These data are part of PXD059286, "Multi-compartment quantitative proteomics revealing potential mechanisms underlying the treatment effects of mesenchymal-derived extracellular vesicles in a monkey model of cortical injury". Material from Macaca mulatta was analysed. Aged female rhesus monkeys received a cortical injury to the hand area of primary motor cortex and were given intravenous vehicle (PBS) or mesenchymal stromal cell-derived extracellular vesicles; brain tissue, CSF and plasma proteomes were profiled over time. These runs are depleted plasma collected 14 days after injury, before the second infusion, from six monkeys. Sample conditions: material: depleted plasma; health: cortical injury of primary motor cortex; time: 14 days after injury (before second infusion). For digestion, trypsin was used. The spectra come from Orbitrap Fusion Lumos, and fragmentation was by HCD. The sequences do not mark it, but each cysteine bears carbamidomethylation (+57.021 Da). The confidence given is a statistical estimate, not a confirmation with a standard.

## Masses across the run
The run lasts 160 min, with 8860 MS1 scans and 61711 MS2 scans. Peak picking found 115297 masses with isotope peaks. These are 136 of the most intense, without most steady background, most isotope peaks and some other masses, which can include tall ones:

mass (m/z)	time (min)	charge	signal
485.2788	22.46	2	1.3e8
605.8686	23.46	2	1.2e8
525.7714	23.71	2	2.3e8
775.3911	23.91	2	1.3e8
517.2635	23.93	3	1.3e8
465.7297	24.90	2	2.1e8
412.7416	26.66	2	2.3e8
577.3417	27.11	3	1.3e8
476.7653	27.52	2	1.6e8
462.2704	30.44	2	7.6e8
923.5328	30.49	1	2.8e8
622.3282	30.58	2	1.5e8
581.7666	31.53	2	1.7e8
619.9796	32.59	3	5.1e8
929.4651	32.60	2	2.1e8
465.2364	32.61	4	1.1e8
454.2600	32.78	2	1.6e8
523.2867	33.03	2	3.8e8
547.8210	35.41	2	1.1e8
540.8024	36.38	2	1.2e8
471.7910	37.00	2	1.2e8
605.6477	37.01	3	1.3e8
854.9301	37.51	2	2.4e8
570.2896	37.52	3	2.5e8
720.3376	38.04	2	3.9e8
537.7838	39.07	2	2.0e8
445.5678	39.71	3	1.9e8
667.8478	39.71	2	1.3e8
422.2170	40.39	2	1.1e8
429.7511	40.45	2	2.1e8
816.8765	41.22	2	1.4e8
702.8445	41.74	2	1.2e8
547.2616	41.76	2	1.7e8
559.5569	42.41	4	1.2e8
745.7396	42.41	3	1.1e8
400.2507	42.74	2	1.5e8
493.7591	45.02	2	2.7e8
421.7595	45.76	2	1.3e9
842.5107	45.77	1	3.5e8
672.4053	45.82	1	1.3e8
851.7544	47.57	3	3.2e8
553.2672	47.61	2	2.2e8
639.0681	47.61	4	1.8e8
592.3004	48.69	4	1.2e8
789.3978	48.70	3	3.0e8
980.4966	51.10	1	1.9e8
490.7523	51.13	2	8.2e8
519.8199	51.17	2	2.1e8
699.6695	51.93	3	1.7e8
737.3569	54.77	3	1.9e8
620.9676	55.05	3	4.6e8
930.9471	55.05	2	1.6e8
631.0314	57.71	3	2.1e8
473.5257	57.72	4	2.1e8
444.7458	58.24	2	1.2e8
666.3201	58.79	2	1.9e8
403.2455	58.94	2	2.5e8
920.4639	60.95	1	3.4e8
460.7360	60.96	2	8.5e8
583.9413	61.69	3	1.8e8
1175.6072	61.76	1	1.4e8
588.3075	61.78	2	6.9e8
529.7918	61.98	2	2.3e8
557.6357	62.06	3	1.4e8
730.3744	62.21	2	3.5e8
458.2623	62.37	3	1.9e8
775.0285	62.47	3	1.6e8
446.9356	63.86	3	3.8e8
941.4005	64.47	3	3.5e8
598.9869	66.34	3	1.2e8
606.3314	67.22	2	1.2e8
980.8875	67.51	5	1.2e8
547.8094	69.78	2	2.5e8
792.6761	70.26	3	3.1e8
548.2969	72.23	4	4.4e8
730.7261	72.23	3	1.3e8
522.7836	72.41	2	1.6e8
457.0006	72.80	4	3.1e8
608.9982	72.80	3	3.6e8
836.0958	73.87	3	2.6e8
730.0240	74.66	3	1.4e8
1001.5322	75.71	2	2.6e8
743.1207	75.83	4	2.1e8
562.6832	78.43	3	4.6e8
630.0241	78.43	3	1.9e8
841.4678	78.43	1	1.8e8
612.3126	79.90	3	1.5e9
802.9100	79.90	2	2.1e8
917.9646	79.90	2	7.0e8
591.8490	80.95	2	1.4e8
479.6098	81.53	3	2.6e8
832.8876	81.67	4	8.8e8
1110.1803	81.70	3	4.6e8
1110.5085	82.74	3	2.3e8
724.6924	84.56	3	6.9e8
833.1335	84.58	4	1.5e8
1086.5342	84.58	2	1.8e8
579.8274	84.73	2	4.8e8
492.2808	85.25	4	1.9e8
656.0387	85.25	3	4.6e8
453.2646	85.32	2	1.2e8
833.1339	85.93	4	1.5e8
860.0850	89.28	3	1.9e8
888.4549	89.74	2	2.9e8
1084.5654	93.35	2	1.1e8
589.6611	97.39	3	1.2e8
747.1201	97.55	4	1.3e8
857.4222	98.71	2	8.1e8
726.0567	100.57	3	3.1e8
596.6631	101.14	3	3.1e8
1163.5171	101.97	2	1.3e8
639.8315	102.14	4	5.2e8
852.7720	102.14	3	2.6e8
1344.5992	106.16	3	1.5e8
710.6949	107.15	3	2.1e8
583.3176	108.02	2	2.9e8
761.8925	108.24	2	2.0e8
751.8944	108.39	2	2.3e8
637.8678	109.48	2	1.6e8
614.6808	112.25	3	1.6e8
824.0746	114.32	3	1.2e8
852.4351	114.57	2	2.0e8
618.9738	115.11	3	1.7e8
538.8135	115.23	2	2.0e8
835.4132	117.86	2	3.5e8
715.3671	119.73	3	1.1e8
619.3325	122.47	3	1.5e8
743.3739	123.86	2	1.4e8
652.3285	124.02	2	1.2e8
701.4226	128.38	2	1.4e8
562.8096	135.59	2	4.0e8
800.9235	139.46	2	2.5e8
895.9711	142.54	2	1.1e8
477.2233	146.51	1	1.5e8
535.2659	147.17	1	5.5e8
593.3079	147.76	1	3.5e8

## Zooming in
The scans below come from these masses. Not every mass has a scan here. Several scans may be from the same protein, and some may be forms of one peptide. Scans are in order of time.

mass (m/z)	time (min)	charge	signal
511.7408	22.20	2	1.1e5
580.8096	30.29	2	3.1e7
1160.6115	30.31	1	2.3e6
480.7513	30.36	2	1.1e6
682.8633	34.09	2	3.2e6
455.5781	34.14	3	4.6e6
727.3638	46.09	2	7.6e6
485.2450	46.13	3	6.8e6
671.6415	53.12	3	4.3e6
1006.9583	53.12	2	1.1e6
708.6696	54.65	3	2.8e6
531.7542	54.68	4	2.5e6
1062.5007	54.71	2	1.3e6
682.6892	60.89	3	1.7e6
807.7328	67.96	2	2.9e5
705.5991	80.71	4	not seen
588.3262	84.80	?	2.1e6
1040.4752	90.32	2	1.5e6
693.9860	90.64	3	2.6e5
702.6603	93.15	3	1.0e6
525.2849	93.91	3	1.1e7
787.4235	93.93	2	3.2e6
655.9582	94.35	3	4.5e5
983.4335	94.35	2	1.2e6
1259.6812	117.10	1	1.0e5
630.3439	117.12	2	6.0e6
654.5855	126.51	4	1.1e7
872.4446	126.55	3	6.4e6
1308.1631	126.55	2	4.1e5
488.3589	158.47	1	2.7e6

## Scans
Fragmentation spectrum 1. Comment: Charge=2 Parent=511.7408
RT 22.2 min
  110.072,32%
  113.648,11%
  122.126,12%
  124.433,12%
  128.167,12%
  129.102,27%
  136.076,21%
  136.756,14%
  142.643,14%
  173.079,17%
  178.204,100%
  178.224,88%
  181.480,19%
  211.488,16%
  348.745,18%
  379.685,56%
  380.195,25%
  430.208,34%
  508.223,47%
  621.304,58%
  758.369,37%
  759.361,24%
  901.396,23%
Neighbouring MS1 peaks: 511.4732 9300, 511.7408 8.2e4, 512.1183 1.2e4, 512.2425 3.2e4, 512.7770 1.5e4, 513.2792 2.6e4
ID: YTHLSCNK (very strong, 99%)
Fragment assignments: 508.223 is y4+, 621.304 is y5+, 758.369 is y6+, 379.685 is y6++, 430.208 is y7++, 129.102 is y1-H2O+, 110.072 is Imm-H, 136.076 is Imm-Y

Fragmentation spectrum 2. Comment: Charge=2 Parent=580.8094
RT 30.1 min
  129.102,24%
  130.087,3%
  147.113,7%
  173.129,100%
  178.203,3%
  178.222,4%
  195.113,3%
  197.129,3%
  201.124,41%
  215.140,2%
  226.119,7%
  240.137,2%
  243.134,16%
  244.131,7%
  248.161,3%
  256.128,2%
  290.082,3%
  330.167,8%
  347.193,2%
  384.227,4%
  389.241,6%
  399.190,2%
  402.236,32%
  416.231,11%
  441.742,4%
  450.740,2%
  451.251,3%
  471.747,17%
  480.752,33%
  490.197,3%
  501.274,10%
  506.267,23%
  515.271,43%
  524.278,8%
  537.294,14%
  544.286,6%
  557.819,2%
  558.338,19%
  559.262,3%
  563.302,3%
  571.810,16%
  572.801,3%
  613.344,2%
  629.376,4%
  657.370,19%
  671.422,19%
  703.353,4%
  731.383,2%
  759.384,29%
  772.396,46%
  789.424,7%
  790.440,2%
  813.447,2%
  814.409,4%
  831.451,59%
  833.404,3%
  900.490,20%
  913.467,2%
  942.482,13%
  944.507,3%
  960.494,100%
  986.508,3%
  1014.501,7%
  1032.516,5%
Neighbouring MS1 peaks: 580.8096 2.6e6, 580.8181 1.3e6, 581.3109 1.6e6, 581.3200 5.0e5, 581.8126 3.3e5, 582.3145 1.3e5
ID: SLECLRPGTK (very strong, 99%)
Fragment assignments: 147.113 is y1+, 248.161 is y2+, 402.236 is y4+, 558.338 is y5+, 671.422 is y6+, 831.451 is y7+, 416.231 is y7++, 960.494 is y8+, 480.752 is y8++, 537.294 is y9++, 201.124 is b2+, 330.167 is b3+, 490.197 is b4+, 759.384 is b6+, 1014.501 is b9+, 129.102 is y1-H2O+, 130.087 is y1-NH3+, 384.227 is y4-H2O+, 813.447 is y7-H2O+, 942.482 is y8-H2O+, 471.747 is y8-H2O++, 173.129 is a2+, 986.508 is a9+, 571.810 is precursor-H2O++, 215.140 is int LE-CO, 243.134 is int LE, 256.128 is int PGT, 290.082 is int EC
Looks chimeric with: ARQSTLDKEL, charge 2, m/z 580.82; its peaks: 389.241 is y3+, 544.286 is b5+, 657.370 is b6+, 772.396 is b7+, 900.490 is b8+

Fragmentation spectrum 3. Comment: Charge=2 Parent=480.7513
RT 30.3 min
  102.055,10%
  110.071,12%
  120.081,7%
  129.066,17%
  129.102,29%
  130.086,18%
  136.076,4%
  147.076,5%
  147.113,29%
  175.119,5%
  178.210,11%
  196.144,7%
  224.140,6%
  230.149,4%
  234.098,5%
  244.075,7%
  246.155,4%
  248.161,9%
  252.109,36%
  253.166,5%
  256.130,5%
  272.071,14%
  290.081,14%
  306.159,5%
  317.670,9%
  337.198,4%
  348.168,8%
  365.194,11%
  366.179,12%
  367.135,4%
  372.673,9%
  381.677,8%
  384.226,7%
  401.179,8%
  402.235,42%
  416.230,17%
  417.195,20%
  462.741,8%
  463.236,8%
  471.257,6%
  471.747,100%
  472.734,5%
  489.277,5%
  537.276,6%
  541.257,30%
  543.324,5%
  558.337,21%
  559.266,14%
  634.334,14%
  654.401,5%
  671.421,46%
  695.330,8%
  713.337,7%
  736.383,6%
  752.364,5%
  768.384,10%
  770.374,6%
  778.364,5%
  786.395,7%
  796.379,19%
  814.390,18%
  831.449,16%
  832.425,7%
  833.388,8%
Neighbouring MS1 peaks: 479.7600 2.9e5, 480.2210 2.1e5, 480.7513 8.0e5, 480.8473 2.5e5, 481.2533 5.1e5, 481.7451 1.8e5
Against scan 2, this peptide measures about 200.12 Da lighter. The peaks in common include that scan's y1+, y2+, y4+, y5+, y6+, y7+ and y7++. Moved by the same mass: that scan's b4+ to 290.081 (b2+ here), b6+ to 559.266 (b4+ here), b9+ to 814.390 (b7+ here).
ID: ECLRPGTK (very strong, 99%)
Fragment assignments: 147.113 is y1+, 248.161 is y2+, 402.235 is y4+, 558.337 is y5+, 671.421 is y6+, 831.449 is y7+, 416.230 is y7++, 290.081 is b2+, 559.266 is b4+, 713.337 is b6+, 814.390 is b7+, 129.102 is y1-H2O+, 130.086 is y1-NH3+, 230.149 is y2-H2O+, 384.226 is y4-H2O+, 272.071 is b2-H2O+, 541.257 is b4-H2O+, 695.330 is b6-H2O+, 348.168 is b6-H2O++, 796.379 is b7-H2O+, 102.055 is a1+, 786.395 is a7+, 471.747 is precursor-H2O++, 256.130 is int PGT

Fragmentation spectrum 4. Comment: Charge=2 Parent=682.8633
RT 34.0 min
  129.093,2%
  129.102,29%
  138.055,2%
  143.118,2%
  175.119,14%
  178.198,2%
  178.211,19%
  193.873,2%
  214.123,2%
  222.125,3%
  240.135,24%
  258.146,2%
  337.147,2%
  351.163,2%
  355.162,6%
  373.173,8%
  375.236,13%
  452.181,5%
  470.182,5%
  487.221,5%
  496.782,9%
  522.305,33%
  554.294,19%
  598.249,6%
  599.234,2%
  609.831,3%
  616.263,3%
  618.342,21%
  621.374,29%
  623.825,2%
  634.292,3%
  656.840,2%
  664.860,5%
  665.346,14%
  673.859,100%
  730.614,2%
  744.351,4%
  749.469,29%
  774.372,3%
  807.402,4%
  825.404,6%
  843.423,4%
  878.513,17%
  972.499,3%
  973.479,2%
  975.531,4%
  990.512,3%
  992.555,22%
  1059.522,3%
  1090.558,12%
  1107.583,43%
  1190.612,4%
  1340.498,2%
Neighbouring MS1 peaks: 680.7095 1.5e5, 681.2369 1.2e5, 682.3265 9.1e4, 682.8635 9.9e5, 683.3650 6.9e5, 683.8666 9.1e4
ID: EKDNEKVFSLR (very strong, 99%)
Fragment assignments: 175.119 is y1+, 375.236 is y3+, 522.305 is y4+, 621.374 is y5+, 749.469 is y6+, 878.513 is y7+, 992.555 is y8+, 496.782 is y8++, 1107.583 is y9+, 554.294 is y9++, 618.342 is y10++, 258.146 is b2+, 373.173 is b3+, 487.221 is b4+, 616.263 is b5+, 744.351 is b6+, 843.423 is b7+, 1190.612 is b10+, 975.531 is y8-NH3+, 1090.558 is y9-NH3+, 609.831 is y10-NH3++, 240.135 is b2-H2O+, 355.162 is b3-H2O+, 598.249 is b5-H2O+, 599.234 is b5-NH3+, 1059.522 is b9-H2O+, 673.859 is precursor-H2O++

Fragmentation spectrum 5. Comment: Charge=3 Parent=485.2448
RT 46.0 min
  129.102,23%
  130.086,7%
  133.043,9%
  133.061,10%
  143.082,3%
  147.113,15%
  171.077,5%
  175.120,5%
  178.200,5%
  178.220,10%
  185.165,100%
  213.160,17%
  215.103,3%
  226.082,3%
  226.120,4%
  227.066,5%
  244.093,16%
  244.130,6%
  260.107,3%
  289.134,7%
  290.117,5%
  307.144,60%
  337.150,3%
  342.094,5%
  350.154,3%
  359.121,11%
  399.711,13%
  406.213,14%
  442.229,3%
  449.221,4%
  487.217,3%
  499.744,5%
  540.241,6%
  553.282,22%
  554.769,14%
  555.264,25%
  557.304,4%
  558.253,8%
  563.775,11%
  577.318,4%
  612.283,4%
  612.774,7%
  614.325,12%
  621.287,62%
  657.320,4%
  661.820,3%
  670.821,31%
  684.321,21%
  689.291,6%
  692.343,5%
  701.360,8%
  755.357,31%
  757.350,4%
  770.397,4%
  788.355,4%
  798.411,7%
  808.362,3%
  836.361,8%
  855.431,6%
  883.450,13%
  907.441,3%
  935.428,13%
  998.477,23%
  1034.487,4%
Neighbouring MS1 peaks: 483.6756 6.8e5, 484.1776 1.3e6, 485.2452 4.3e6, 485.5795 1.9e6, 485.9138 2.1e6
ID: LVDQDKAMFVCK (very strong, 99%)
Fragment assignments: 147.113 is y1+, 307.144 is y2+, 406.213 is y3+, 553.282 is y4+, 684.321 is y5+, 755.357 is y6+, 883.450 is y7+, 442.229 is y7++, 998.477 is y8+, 499.744 is y8++, 563.775 is y9++, 621.287 is y10++, 670.821 is y11++, 213.160 is b2+, 129.102 is y1-H2O+, 130.086 is y1-NH3+, 289.134 is y2-H2O+, 290.117 is y2-NH3+, 554.769 is y9-H2O++, 555.264 is y9-NH3++, 612.283 is y10-H2O++, 612.774 is y10-NH3++, 661.820 is y11-H2O++, 185.165 is a2+, 215.103 is int VD, 244.093 is int DQ, 244.130 is int DK, 260.107 is int VC, 350.154 is int AMF, 359.121 is int DQD, 449.221 is int AMFV, 487.217 is int DQDK, 133.043 is Imm-C(cam)

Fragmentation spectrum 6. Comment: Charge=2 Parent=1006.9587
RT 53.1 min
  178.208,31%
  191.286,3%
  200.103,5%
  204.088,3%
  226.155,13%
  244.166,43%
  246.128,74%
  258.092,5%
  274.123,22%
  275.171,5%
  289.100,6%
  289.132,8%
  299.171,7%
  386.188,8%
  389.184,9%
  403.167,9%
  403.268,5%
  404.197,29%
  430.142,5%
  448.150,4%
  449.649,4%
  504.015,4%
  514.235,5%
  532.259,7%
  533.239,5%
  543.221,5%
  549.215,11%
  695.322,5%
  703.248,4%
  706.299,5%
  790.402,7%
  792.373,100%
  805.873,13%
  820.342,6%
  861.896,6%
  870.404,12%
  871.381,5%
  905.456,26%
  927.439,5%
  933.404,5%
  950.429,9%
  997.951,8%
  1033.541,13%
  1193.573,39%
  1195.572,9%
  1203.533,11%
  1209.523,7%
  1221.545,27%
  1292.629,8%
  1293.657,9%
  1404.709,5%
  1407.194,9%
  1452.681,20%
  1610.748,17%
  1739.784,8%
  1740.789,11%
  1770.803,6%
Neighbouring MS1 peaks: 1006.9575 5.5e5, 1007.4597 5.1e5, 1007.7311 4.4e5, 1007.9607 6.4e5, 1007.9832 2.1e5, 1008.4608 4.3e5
ID: CIEGTCVCKLPYQCPK (very strong, 99%)
Fragment assignments: 244.166 is y2+, 404.197 is y3+, 532.259 is y4+, 695.322 is y5+, 792.373 is y6+, 905.456 is y7+, 1033.541 is y8+, 1193.573 is y9+, 1292.629 is y10+, 1452.681 is y11+, 1610.748 is y13+, 805.873 is y13++, 1739.784 is y14+, 870.404 is y14++, 274.123 is b2+, 403.167 is b3+, 820.342 is b7+, 1221.545 is b10+, 226.155 is y2-H2O+, 386.188 is y3-H2O+, 861.896 is y14-NH3++, 543.221 is b5-H2O+, 703.248 is b6-H2O+, 1203.533 is b10-H2O+, 246.128 is a2+, 997.951 is precursor-H2O++, 258.092 is int CP, 289.132 is int CK, 389.184 is int PYQ, 448.150 is int EGTC, 549.215 is int PYQC, 1740.789 is y14+ 13C

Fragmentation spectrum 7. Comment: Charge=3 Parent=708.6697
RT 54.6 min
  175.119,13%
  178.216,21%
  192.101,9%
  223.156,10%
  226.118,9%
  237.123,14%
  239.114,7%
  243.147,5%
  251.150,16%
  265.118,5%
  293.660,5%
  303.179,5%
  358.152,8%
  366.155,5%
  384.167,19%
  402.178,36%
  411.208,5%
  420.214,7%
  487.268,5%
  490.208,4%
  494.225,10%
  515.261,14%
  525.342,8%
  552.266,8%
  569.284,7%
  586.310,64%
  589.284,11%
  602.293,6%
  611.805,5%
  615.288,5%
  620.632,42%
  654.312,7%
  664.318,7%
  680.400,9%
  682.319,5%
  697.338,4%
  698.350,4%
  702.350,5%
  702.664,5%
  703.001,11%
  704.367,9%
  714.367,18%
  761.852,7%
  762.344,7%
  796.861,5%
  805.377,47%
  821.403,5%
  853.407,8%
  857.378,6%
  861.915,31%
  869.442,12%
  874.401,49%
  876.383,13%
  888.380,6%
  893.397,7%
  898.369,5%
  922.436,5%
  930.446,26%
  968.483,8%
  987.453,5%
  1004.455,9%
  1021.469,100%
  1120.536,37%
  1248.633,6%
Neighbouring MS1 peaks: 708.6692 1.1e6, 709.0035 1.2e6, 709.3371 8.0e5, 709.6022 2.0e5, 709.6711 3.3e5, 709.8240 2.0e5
ID: YTHLSCNKVFCQPWQR (very strong, 99%)
Fragment assignments: 175.119 is y1+, 303.179 is y2+, 586.310 is y4+, 293.660 is y4++, 714.367 is y5+, 874.401 is y6+, 1021.469 is y7+, 1120.536 is y8+, 1248.633 is y9+, 761.852 is y11++, 805.377 is y12++, 861.915 is y13++, 930.446 is y14++, 620.632 is y14+++, 654.312 is y15+++, 265.118 is b2+, 402.178 is b3+, 515.261 is b4+, 602.293 is b5+, 1004.455 is b8+, 552.266 is b9++, 569.284 is y4-NH3+, 697.338 is y5-NH3+, 857.378 is y6-NH3+, 796.861 is y12-NH3++, 853.407 is y13-NH3++, 384.167 is b3-H2O+, 494.225 is b8-NH3++, 237.123 is a2+, 487.268 is a4+, 702.664 is precursor-H2O+++, 703.001 is precursor-NH3+++, 223.156 is int HL-CO, 226.118 is int QP, 239.114 is int TH, 243.147 is int NK, 251.150 is int HL, 490.208 is int SCNK

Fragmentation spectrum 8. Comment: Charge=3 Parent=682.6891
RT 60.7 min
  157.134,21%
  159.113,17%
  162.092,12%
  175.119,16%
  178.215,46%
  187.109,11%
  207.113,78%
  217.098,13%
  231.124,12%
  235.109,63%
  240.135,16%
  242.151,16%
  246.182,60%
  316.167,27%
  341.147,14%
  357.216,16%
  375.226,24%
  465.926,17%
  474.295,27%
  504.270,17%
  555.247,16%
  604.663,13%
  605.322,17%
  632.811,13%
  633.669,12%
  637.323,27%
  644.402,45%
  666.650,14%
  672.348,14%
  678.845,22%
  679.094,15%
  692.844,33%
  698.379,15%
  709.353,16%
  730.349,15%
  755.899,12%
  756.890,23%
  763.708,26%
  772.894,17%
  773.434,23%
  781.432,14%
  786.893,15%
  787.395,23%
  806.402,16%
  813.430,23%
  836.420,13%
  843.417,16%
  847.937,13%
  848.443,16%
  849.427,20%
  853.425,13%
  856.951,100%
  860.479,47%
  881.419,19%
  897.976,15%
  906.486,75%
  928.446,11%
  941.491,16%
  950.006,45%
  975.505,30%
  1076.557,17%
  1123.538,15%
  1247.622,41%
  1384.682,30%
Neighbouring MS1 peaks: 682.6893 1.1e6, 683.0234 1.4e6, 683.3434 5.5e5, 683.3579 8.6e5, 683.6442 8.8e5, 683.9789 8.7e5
ID: FSVSLKHGNTDSEGIVEVK (very strong, 99%)
Fragment assignments: 246.182 is y2+, 375.226 is y3+, 474.295 is y4+, 644.402 is y6+, 860.479 is y8+, 975.505 is y9+, 1076.557 is y10+, 1247.622 is y12+, 1384.682 is y13+, 692.844 is y13++, 756.890 is y14++, 813.430 is y15++, 856.951 is y16++, 906.486 is y17++, 604.663 is y17+++, 950.006 is y18++, 633.669 is y18+++, 235.109 is b2+, 637.323 is b12++, 730.349 is b14++, 786.893 is b15++, 836.420 is b16++, 357.216 is y3-H2O+, 847.937 is y16-H2O++, 848.443 is y16-NH3++, 897.976 is y17-NH3++, 941.491 is y18-NH3++, 217.098 is b2-H2O+, 316.167 is b3-H2O+, 207.113 is a2+, 159.113 is int SV-CO, 187.109 is int SV, 787.395 is b15++ 13C

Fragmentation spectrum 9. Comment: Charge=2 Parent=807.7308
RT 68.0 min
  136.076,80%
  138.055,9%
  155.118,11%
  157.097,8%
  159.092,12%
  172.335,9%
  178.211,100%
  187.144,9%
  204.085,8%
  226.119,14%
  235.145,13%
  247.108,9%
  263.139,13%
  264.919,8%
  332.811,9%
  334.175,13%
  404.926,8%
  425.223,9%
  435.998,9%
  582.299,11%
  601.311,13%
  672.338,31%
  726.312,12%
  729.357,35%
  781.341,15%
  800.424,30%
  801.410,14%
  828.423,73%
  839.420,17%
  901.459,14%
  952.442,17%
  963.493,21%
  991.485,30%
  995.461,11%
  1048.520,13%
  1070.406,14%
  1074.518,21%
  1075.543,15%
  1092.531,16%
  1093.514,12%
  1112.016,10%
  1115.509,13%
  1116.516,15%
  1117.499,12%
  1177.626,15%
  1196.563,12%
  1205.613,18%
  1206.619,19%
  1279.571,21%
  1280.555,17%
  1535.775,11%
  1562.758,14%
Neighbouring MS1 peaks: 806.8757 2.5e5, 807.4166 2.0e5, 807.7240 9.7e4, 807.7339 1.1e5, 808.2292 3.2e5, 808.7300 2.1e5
ID: no reliable match

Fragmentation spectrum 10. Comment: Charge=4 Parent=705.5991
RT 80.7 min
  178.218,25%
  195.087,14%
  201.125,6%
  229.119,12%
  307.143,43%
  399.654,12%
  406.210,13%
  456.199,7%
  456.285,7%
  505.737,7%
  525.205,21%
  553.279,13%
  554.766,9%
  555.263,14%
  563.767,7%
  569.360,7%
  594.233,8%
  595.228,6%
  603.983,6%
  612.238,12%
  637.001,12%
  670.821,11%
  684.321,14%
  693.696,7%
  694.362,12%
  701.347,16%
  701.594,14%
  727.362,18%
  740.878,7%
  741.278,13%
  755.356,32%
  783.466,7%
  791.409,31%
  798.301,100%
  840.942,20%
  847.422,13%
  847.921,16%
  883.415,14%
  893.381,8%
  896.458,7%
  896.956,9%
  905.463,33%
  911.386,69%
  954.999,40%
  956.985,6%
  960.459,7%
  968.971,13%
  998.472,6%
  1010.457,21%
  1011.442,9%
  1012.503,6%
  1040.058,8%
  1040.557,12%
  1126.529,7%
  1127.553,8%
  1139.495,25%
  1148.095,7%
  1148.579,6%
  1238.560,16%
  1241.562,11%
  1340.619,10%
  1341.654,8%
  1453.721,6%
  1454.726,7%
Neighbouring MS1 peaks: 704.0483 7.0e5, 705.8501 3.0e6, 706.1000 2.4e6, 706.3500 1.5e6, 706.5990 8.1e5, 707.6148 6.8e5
Against scan 5, this peptide measures about 1365.65 Da heavier. The peaks in common include scan 5's y2+, y3+, y4+, y5+, y6+, y8+, y9++ and y11++.
ID: HGNTDSEGIVEVKLVDQDKAMFVCK (very strong, 99%)
Fragment assignments: 307.143 is y2+, 406.210 is y3+, 553.279 is y4+, 684.321 is y5+, 755.356 is y6+, 998.472 is y8+, 1126.529 is y9+, 563.767 is y9++, 1241.562 is y10+, 1340.619 is y11+, 670.821 is y11++, 1453.721 is y12+, 727.362 is y12++, 791.409 is y13++, 840.942 is y14++, 905.463 is y15++, 603.983 is y15+++, 954.999 is y16++, 637.001 is y16+++, 1040.058 is y18++, 693.696 is y18+++, 1148.095 is y20++, 1341.654 is y24++, 195.087 is b2+, 525.205 is b5+, 612.238 is b6+, 741.278 is b7+, 798.301 is b8+, 399.654 is b8++, 911.386 is b9+, 456.199 is b9++, 1010.457 is b10+, 505.737 is b10++, 1139.495 is b11+, 1238.560 is b12+, 847.422 is b16++, 968.971 is b18++, 554.766 is y9-H2O++, 555.263 is y9-NH3++, 896.458 is y15-H2O++, 896.956 is y15-NH3++, 594.233 is b6-H2O+, 893.381 is b9-H2O+, 960.459 is b18-NH3++, 701.347 is precursor-NH3++++, 201.125 is int VE-CO, 229.119 is int VE, 456.285 is int VEVK, 701.594 is precursor-NH3++++ 13C, 847.921 is b16++ 13C, 1040.557 is y18++ 13C, 1454.726 is y12+ 13C

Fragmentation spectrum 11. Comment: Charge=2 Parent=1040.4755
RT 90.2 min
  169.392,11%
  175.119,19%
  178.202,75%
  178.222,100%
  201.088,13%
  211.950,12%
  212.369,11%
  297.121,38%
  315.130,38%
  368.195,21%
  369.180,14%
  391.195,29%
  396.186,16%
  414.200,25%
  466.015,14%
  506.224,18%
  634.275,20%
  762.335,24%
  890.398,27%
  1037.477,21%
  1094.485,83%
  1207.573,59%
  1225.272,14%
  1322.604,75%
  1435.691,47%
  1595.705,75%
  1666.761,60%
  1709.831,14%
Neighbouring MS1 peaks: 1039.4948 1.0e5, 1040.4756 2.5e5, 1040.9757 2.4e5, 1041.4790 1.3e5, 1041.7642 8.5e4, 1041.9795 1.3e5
ID: EANVACLDLGFQQGADSER (very strong, 99%)
Fragment assignments: 175.119 is y1+, 391.195 is y3+, 506.224 is y4+, 634.275 is y6+, 762.335 is y7+, 890.398 is y8+, 1037.477 is y9+, 1094.485 is y10+, 1207.573 is y11+, 1322.604 is y12+, 1435.691 is y13+, 1595.705 is y14+, 1666.761 is y15+, 201.088 is b2+, 315.130 is b3+, 414.200 is b4+, 297.121 is b3-H2O+, 396.186 is b4-H2O+

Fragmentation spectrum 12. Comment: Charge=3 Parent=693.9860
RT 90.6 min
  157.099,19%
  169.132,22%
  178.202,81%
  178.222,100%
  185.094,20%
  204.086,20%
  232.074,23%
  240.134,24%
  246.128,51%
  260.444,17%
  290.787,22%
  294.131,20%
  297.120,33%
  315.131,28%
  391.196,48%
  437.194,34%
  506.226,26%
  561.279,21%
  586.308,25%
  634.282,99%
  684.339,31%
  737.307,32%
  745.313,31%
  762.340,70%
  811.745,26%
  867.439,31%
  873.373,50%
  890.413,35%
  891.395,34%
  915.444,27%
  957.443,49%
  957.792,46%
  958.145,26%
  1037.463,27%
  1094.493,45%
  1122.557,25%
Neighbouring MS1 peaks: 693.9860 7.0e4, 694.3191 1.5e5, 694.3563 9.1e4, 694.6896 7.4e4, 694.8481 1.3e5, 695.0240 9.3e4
The same neutral mass as scan 11, at another charge and at about the same time. The peaks in common include scan 11's b3+, y3+, y4+, y6+, y7+, y8+, y9+ and y10+.
ID: EANVACLDLGFQQGADSER (very strong, 99%)
Fragment assignments: 391.196 is y3+, 506.226 is y4+, 634.282 is y6+, 762.340 is y7+, 890.413 is y8+, 1037.463 is y9+, 1094.493 is y10+, 315.131 is b3+, 873.373 is b8+, 745.313 is y7-NH3+, 437.194 is y8-NH3++, 297.120 is b3-H2O+

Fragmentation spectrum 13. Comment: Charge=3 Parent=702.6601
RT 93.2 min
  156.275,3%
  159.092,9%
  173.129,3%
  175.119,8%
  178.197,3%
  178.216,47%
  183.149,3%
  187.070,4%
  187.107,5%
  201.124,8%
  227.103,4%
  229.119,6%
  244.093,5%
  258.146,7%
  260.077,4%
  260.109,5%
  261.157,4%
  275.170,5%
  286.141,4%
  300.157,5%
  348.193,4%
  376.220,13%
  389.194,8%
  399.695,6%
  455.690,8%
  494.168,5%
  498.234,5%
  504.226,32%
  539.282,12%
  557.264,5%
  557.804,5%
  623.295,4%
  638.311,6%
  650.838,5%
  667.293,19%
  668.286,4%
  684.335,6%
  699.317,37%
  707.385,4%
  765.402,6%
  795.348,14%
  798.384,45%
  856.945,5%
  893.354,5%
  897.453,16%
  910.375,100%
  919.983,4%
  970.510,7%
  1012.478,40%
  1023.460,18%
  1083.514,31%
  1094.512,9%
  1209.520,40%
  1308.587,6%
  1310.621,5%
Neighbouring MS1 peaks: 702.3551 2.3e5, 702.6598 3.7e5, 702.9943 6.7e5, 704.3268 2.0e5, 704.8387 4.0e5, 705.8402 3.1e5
ID: RTMDYQDLADVVCYTQK (very strong, 99%)
Fragment assignments: 275.170 is y2+, 376.220 is y3+, 539.282 is y4+, 699.317 is y5+, 798.384 is y6+, 399.695 is y6++, 897.453 is y7+, 1012.478 is y8+, 1083.514 is y9+, 389.194 is b3+, 504.226 is b4+, 667.293 is b5+, 795.348 is b6+, 910.375 is b7+, 455.690 is b7++, 1023.460 is b8+, 1209.520 is b10+, 1308.587 is b11+, 258.146 is y2-NH3+, 498.234 is y8-NH3++, 893.354 is b7-NH3+, 187.070 is int AD, 201.124 is int DL-CO, 229.119 is int DL, 244.093 is int QD, 260.109 is int VC, 286.141 is int ADV, 300.157 is int DLA

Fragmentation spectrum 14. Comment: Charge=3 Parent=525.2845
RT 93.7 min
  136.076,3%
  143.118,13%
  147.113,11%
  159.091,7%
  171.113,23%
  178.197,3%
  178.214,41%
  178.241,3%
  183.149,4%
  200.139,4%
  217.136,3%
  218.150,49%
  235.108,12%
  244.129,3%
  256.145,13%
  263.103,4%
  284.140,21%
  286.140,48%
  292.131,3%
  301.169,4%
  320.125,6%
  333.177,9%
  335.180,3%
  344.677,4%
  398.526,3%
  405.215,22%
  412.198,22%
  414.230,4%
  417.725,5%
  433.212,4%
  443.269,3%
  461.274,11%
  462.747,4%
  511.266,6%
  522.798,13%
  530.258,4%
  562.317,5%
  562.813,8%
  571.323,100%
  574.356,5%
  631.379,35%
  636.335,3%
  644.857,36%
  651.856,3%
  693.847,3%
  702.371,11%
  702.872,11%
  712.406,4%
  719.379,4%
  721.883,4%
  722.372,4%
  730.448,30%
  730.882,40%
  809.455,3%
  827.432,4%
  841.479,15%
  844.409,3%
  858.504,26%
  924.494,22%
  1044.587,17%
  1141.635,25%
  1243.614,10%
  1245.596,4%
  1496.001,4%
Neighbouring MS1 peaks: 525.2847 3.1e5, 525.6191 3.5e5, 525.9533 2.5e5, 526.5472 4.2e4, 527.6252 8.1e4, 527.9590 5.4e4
ID: LGDFPWQVGIKDAK (very strong, 99%)
Fragment assignments: 147.113 is y1+, 218.150 is y2+, 333.177 is y3+, 461.274 is y4+, 574.356 is y5+, 631.379 is y6+, 730.448 is y7+, 858.504 is y8+, 1044.587 is y9+, 522.798 is y9++, 1141.635 is y10+, 571.323 is y10++, 644.857 is y11++, 702.371 is y12++, 730.882 is y13++, 171.113 is b2+, 286.140 is b3+, 433.212 is b4+, 530.258 is b5+, 844.409 is b7+, 200.139 is y2-H2O+, 841.479 is y8-NH3+, 562.317 is y10-H2O++, 562.813 is y10-NH3++, 721.883 is y13-H2O++, 722.372 is y13-NH3++, 143.118 is a2+, 405.215 is a4+, 235.108 is int DF-CO, 244.129 is int KD, 256.145 is int PW-CO, 263.103 is int DF, 284.140 is int PW, 320.125 is int GDF, 412.198 is int PWQ, 511.266 is int PWQV, 159.091 is Imm-W, 702.872 is y12++ 13C

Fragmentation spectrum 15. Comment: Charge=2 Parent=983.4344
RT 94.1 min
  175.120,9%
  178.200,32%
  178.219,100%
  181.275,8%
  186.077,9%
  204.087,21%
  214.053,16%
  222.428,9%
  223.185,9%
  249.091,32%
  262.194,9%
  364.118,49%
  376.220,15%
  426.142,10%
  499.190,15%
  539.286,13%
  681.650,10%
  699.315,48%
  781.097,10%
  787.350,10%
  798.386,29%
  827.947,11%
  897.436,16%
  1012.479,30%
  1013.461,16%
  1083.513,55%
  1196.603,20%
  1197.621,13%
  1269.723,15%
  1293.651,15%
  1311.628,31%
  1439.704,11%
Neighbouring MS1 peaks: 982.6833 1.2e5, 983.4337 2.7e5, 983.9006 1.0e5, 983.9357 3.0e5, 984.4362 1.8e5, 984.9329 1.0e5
Against scan 13, the neutral mass is about 140.10 Da lighter. Recurring here: scan 13's y3+, y4+, y5+, y6+, y8+ and y9+. Moved by the same mass: scan 13's b3+ to 249.091 (b2+ here), b4+ to 364.118 (b3+ here).
ID: TM(ox)DYQDLADVVCYTQK (very strong, 99%)
Fragment assignments: 376.220 is y3+, 539.286 is y4+, 699.315 is y5+, 798.386 is y6+, 1012.479 is y8+, 1083.513 is y9+, 1196.603 is y10+, 1311.628 is y11+, 249.091 is b2+, 364.118 is b3+

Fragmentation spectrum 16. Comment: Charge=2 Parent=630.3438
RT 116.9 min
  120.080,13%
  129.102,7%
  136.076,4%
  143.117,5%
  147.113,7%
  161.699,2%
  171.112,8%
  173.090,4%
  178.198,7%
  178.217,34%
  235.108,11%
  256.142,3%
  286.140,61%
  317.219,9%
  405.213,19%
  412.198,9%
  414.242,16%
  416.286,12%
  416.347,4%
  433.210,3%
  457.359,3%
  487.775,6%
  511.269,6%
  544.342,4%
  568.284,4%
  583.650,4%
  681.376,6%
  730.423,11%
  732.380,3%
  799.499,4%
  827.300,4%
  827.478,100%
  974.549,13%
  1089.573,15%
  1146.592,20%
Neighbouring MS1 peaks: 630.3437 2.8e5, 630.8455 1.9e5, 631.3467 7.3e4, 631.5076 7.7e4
Compared with scan 14, this peptide measures about 314.16 Da lighter. The peaks in common include scan 14's b2+, b3+, b4+ and y1+. Moved by the same mass: scan 14's y6+ to 317.219 (y3+ here), y7+ to 416.286 (y4+ here), y8+ to 544.342 (y5+ here), y9+ to 730.423 (y6+ here), y10+ to 827.478 (y7+ here).
ID: LGDFPWQVGIK (very strong, 99%)
Fragment assignments: 147.113 is y1+, 317.219 is y3+, 416.286 is y4+, 544.342 is y5+, 730.423 is y6+, 827.478 is y7+, 414.242 is y7++, 974.549 is y8+, 487.775 is y8++, 1089.573 is y9+, 1146.592 is y10+, 171.112 is b2+, 286.140 is b3+, 433.210 is b4+, 129.102 is y1-H2O+, 143.117 is a2+, 405.213 is a4+, 412.198 is int PWQ, 511.269 is int PWQV, 568.284 is int PWQVG, 681.376 is int PWQVGI, 120.080 is Imm-F

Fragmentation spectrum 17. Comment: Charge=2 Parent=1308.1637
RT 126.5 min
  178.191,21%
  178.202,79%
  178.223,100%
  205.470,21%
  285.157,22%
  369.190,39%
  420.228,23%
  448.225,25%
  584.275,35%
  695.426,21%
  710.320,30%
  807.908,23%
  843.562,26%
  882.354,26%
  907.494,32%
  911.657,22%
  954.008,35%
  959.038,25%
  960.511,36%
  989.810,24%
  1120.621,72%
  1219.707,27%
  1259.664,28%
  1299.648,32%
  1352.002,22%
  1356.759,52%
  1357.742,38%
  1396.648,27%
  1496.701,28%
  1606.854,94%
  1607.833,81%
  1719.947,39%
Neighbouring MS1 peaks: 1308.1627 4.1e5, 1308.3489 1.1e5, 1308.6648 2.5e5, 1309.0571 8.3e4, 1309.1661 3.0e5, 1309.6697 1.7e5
ID: VANYFDWISYHVGRPLISQHNV (very strong, 99%)
Fragment assignments: 369.190 is y3+, 584.275 is y5+, 907.494 is y8+, 1120.621 is y10+, 1219.707 is y11+, 1356.759 is y12+, 1606.854 is y14+, 1719.947 is y15+, 285.157 is b3+, 448.225 is b4+, 710.320 is b6+, 1396.648 is b11+, 420.228 is a4+, 1299.648 is precursor-NH3++

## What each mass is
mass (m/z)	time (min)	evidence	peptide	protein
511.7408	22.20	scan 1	YTHLSCNK	Complement factor I (G7MTM3)
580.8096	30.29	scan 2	SLECLRPGTK	Complement factor I (G7MTM3)
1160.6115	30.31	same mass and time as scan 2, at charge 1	SLECLRPGTK	Complement factor I (G7MTM3)
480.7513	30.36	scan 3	ECLRPGTK	Complement factor I (G7MTM3)
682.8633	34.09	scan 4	EKDNEKVFSLR	Complement factor I (G7MTM3)
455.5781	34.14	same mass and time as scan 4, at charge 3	EKDNEKVFSLR	Complement factor I (G7MTM3)
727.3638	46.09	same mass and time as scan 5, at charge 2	LVDQDKAMFVCK	Complement factor I (G7MTM3)
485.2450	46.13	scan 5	LVDQDKAMFVCK	Complement factor I (G7MTM3)
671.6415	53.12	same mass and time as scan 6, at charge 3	CIEGTCVCKLPYQCPK	Complement factor I (G7MTM3)
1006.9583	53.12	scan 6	CIEGTCVCKLPYQCPK	Complement factor I (G7MTM3)
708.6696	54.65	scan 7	YTHLSCNKVFCQPWQR	Complement factor I (G7MTM3)
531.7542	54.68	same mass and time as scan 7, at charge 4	YTHLSCNKVFCQPWQR	Complement factor I (G7MTM3)
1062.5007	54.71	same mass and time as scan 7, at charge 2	YTHLSCNKVFCQPWQR	Complement factor I (G7MTM3)
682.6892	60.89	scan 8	FSVSLKHGNTDSEGIVEVK	Complement factor I (G7MTM3)
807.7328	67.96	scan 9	unknown	-
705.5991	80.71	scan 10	HGNTDSEGIVEVKLVDQDKAMFVCK	Complement factor I (G7MTM3)
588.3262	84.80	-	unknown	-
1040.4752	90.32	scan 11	EANVACLDLGFQQGADSER	Complement factor I (G7MTM3)
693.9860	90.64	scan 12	EANVACLDLGFQQGADSER	Complement factor I (G7MTM3)
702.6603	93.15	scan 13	RTMDYQDLADVVCYTQK	Complement factor I (G7MTM3)
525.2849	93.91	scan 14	LGDFPWQVGIKDAK	Complement factor I (G7MTM3)
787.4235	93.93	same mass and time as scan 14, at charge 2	LGDFPWQVGIKDAK	Complement factor I (G7MTM3)
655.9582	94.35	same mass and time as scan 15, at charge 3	TM(ox)DYQDLADVVCYTQK	Complement factor I (G7MTM3)
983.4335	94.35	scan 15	TM(ox)DYQDLADVVCYTQK	Complement factor I (G7MTM3)
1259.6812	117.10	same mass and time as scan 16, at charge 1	LGDFPWQVGIK	Complement factor I (G7MTM3)
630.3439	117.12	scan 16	LGDFPWQVGIK	Complement factor I (G7MTM3)
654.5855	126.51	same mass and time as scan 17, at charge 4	VANYFDWISYHVGRPLISQHNV	Complement factor I (G7MTM3)
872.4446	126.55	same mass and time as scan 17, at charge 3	VANYFDWISYHVGRPLISQHNV	Complement factor I (G7MTM3)
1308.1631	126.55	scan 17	VANYFDWISYHVGRPLISQHNV	Complement factor I (G7MTM3)
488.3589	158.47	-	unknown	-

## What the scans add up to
- Scans 1, 2, 3, 4, 5, 6, 7, 8, 10, 11, 12, 13, 14, 15, 16 and 17: 15 peptides of Complement factor I (EGK_16010, G7MTM3). These scans cover residues 38-69, 90-99, 112-142, 149-167, 202-218, 356-369, 483-493 and 570-591 of its 591 residues.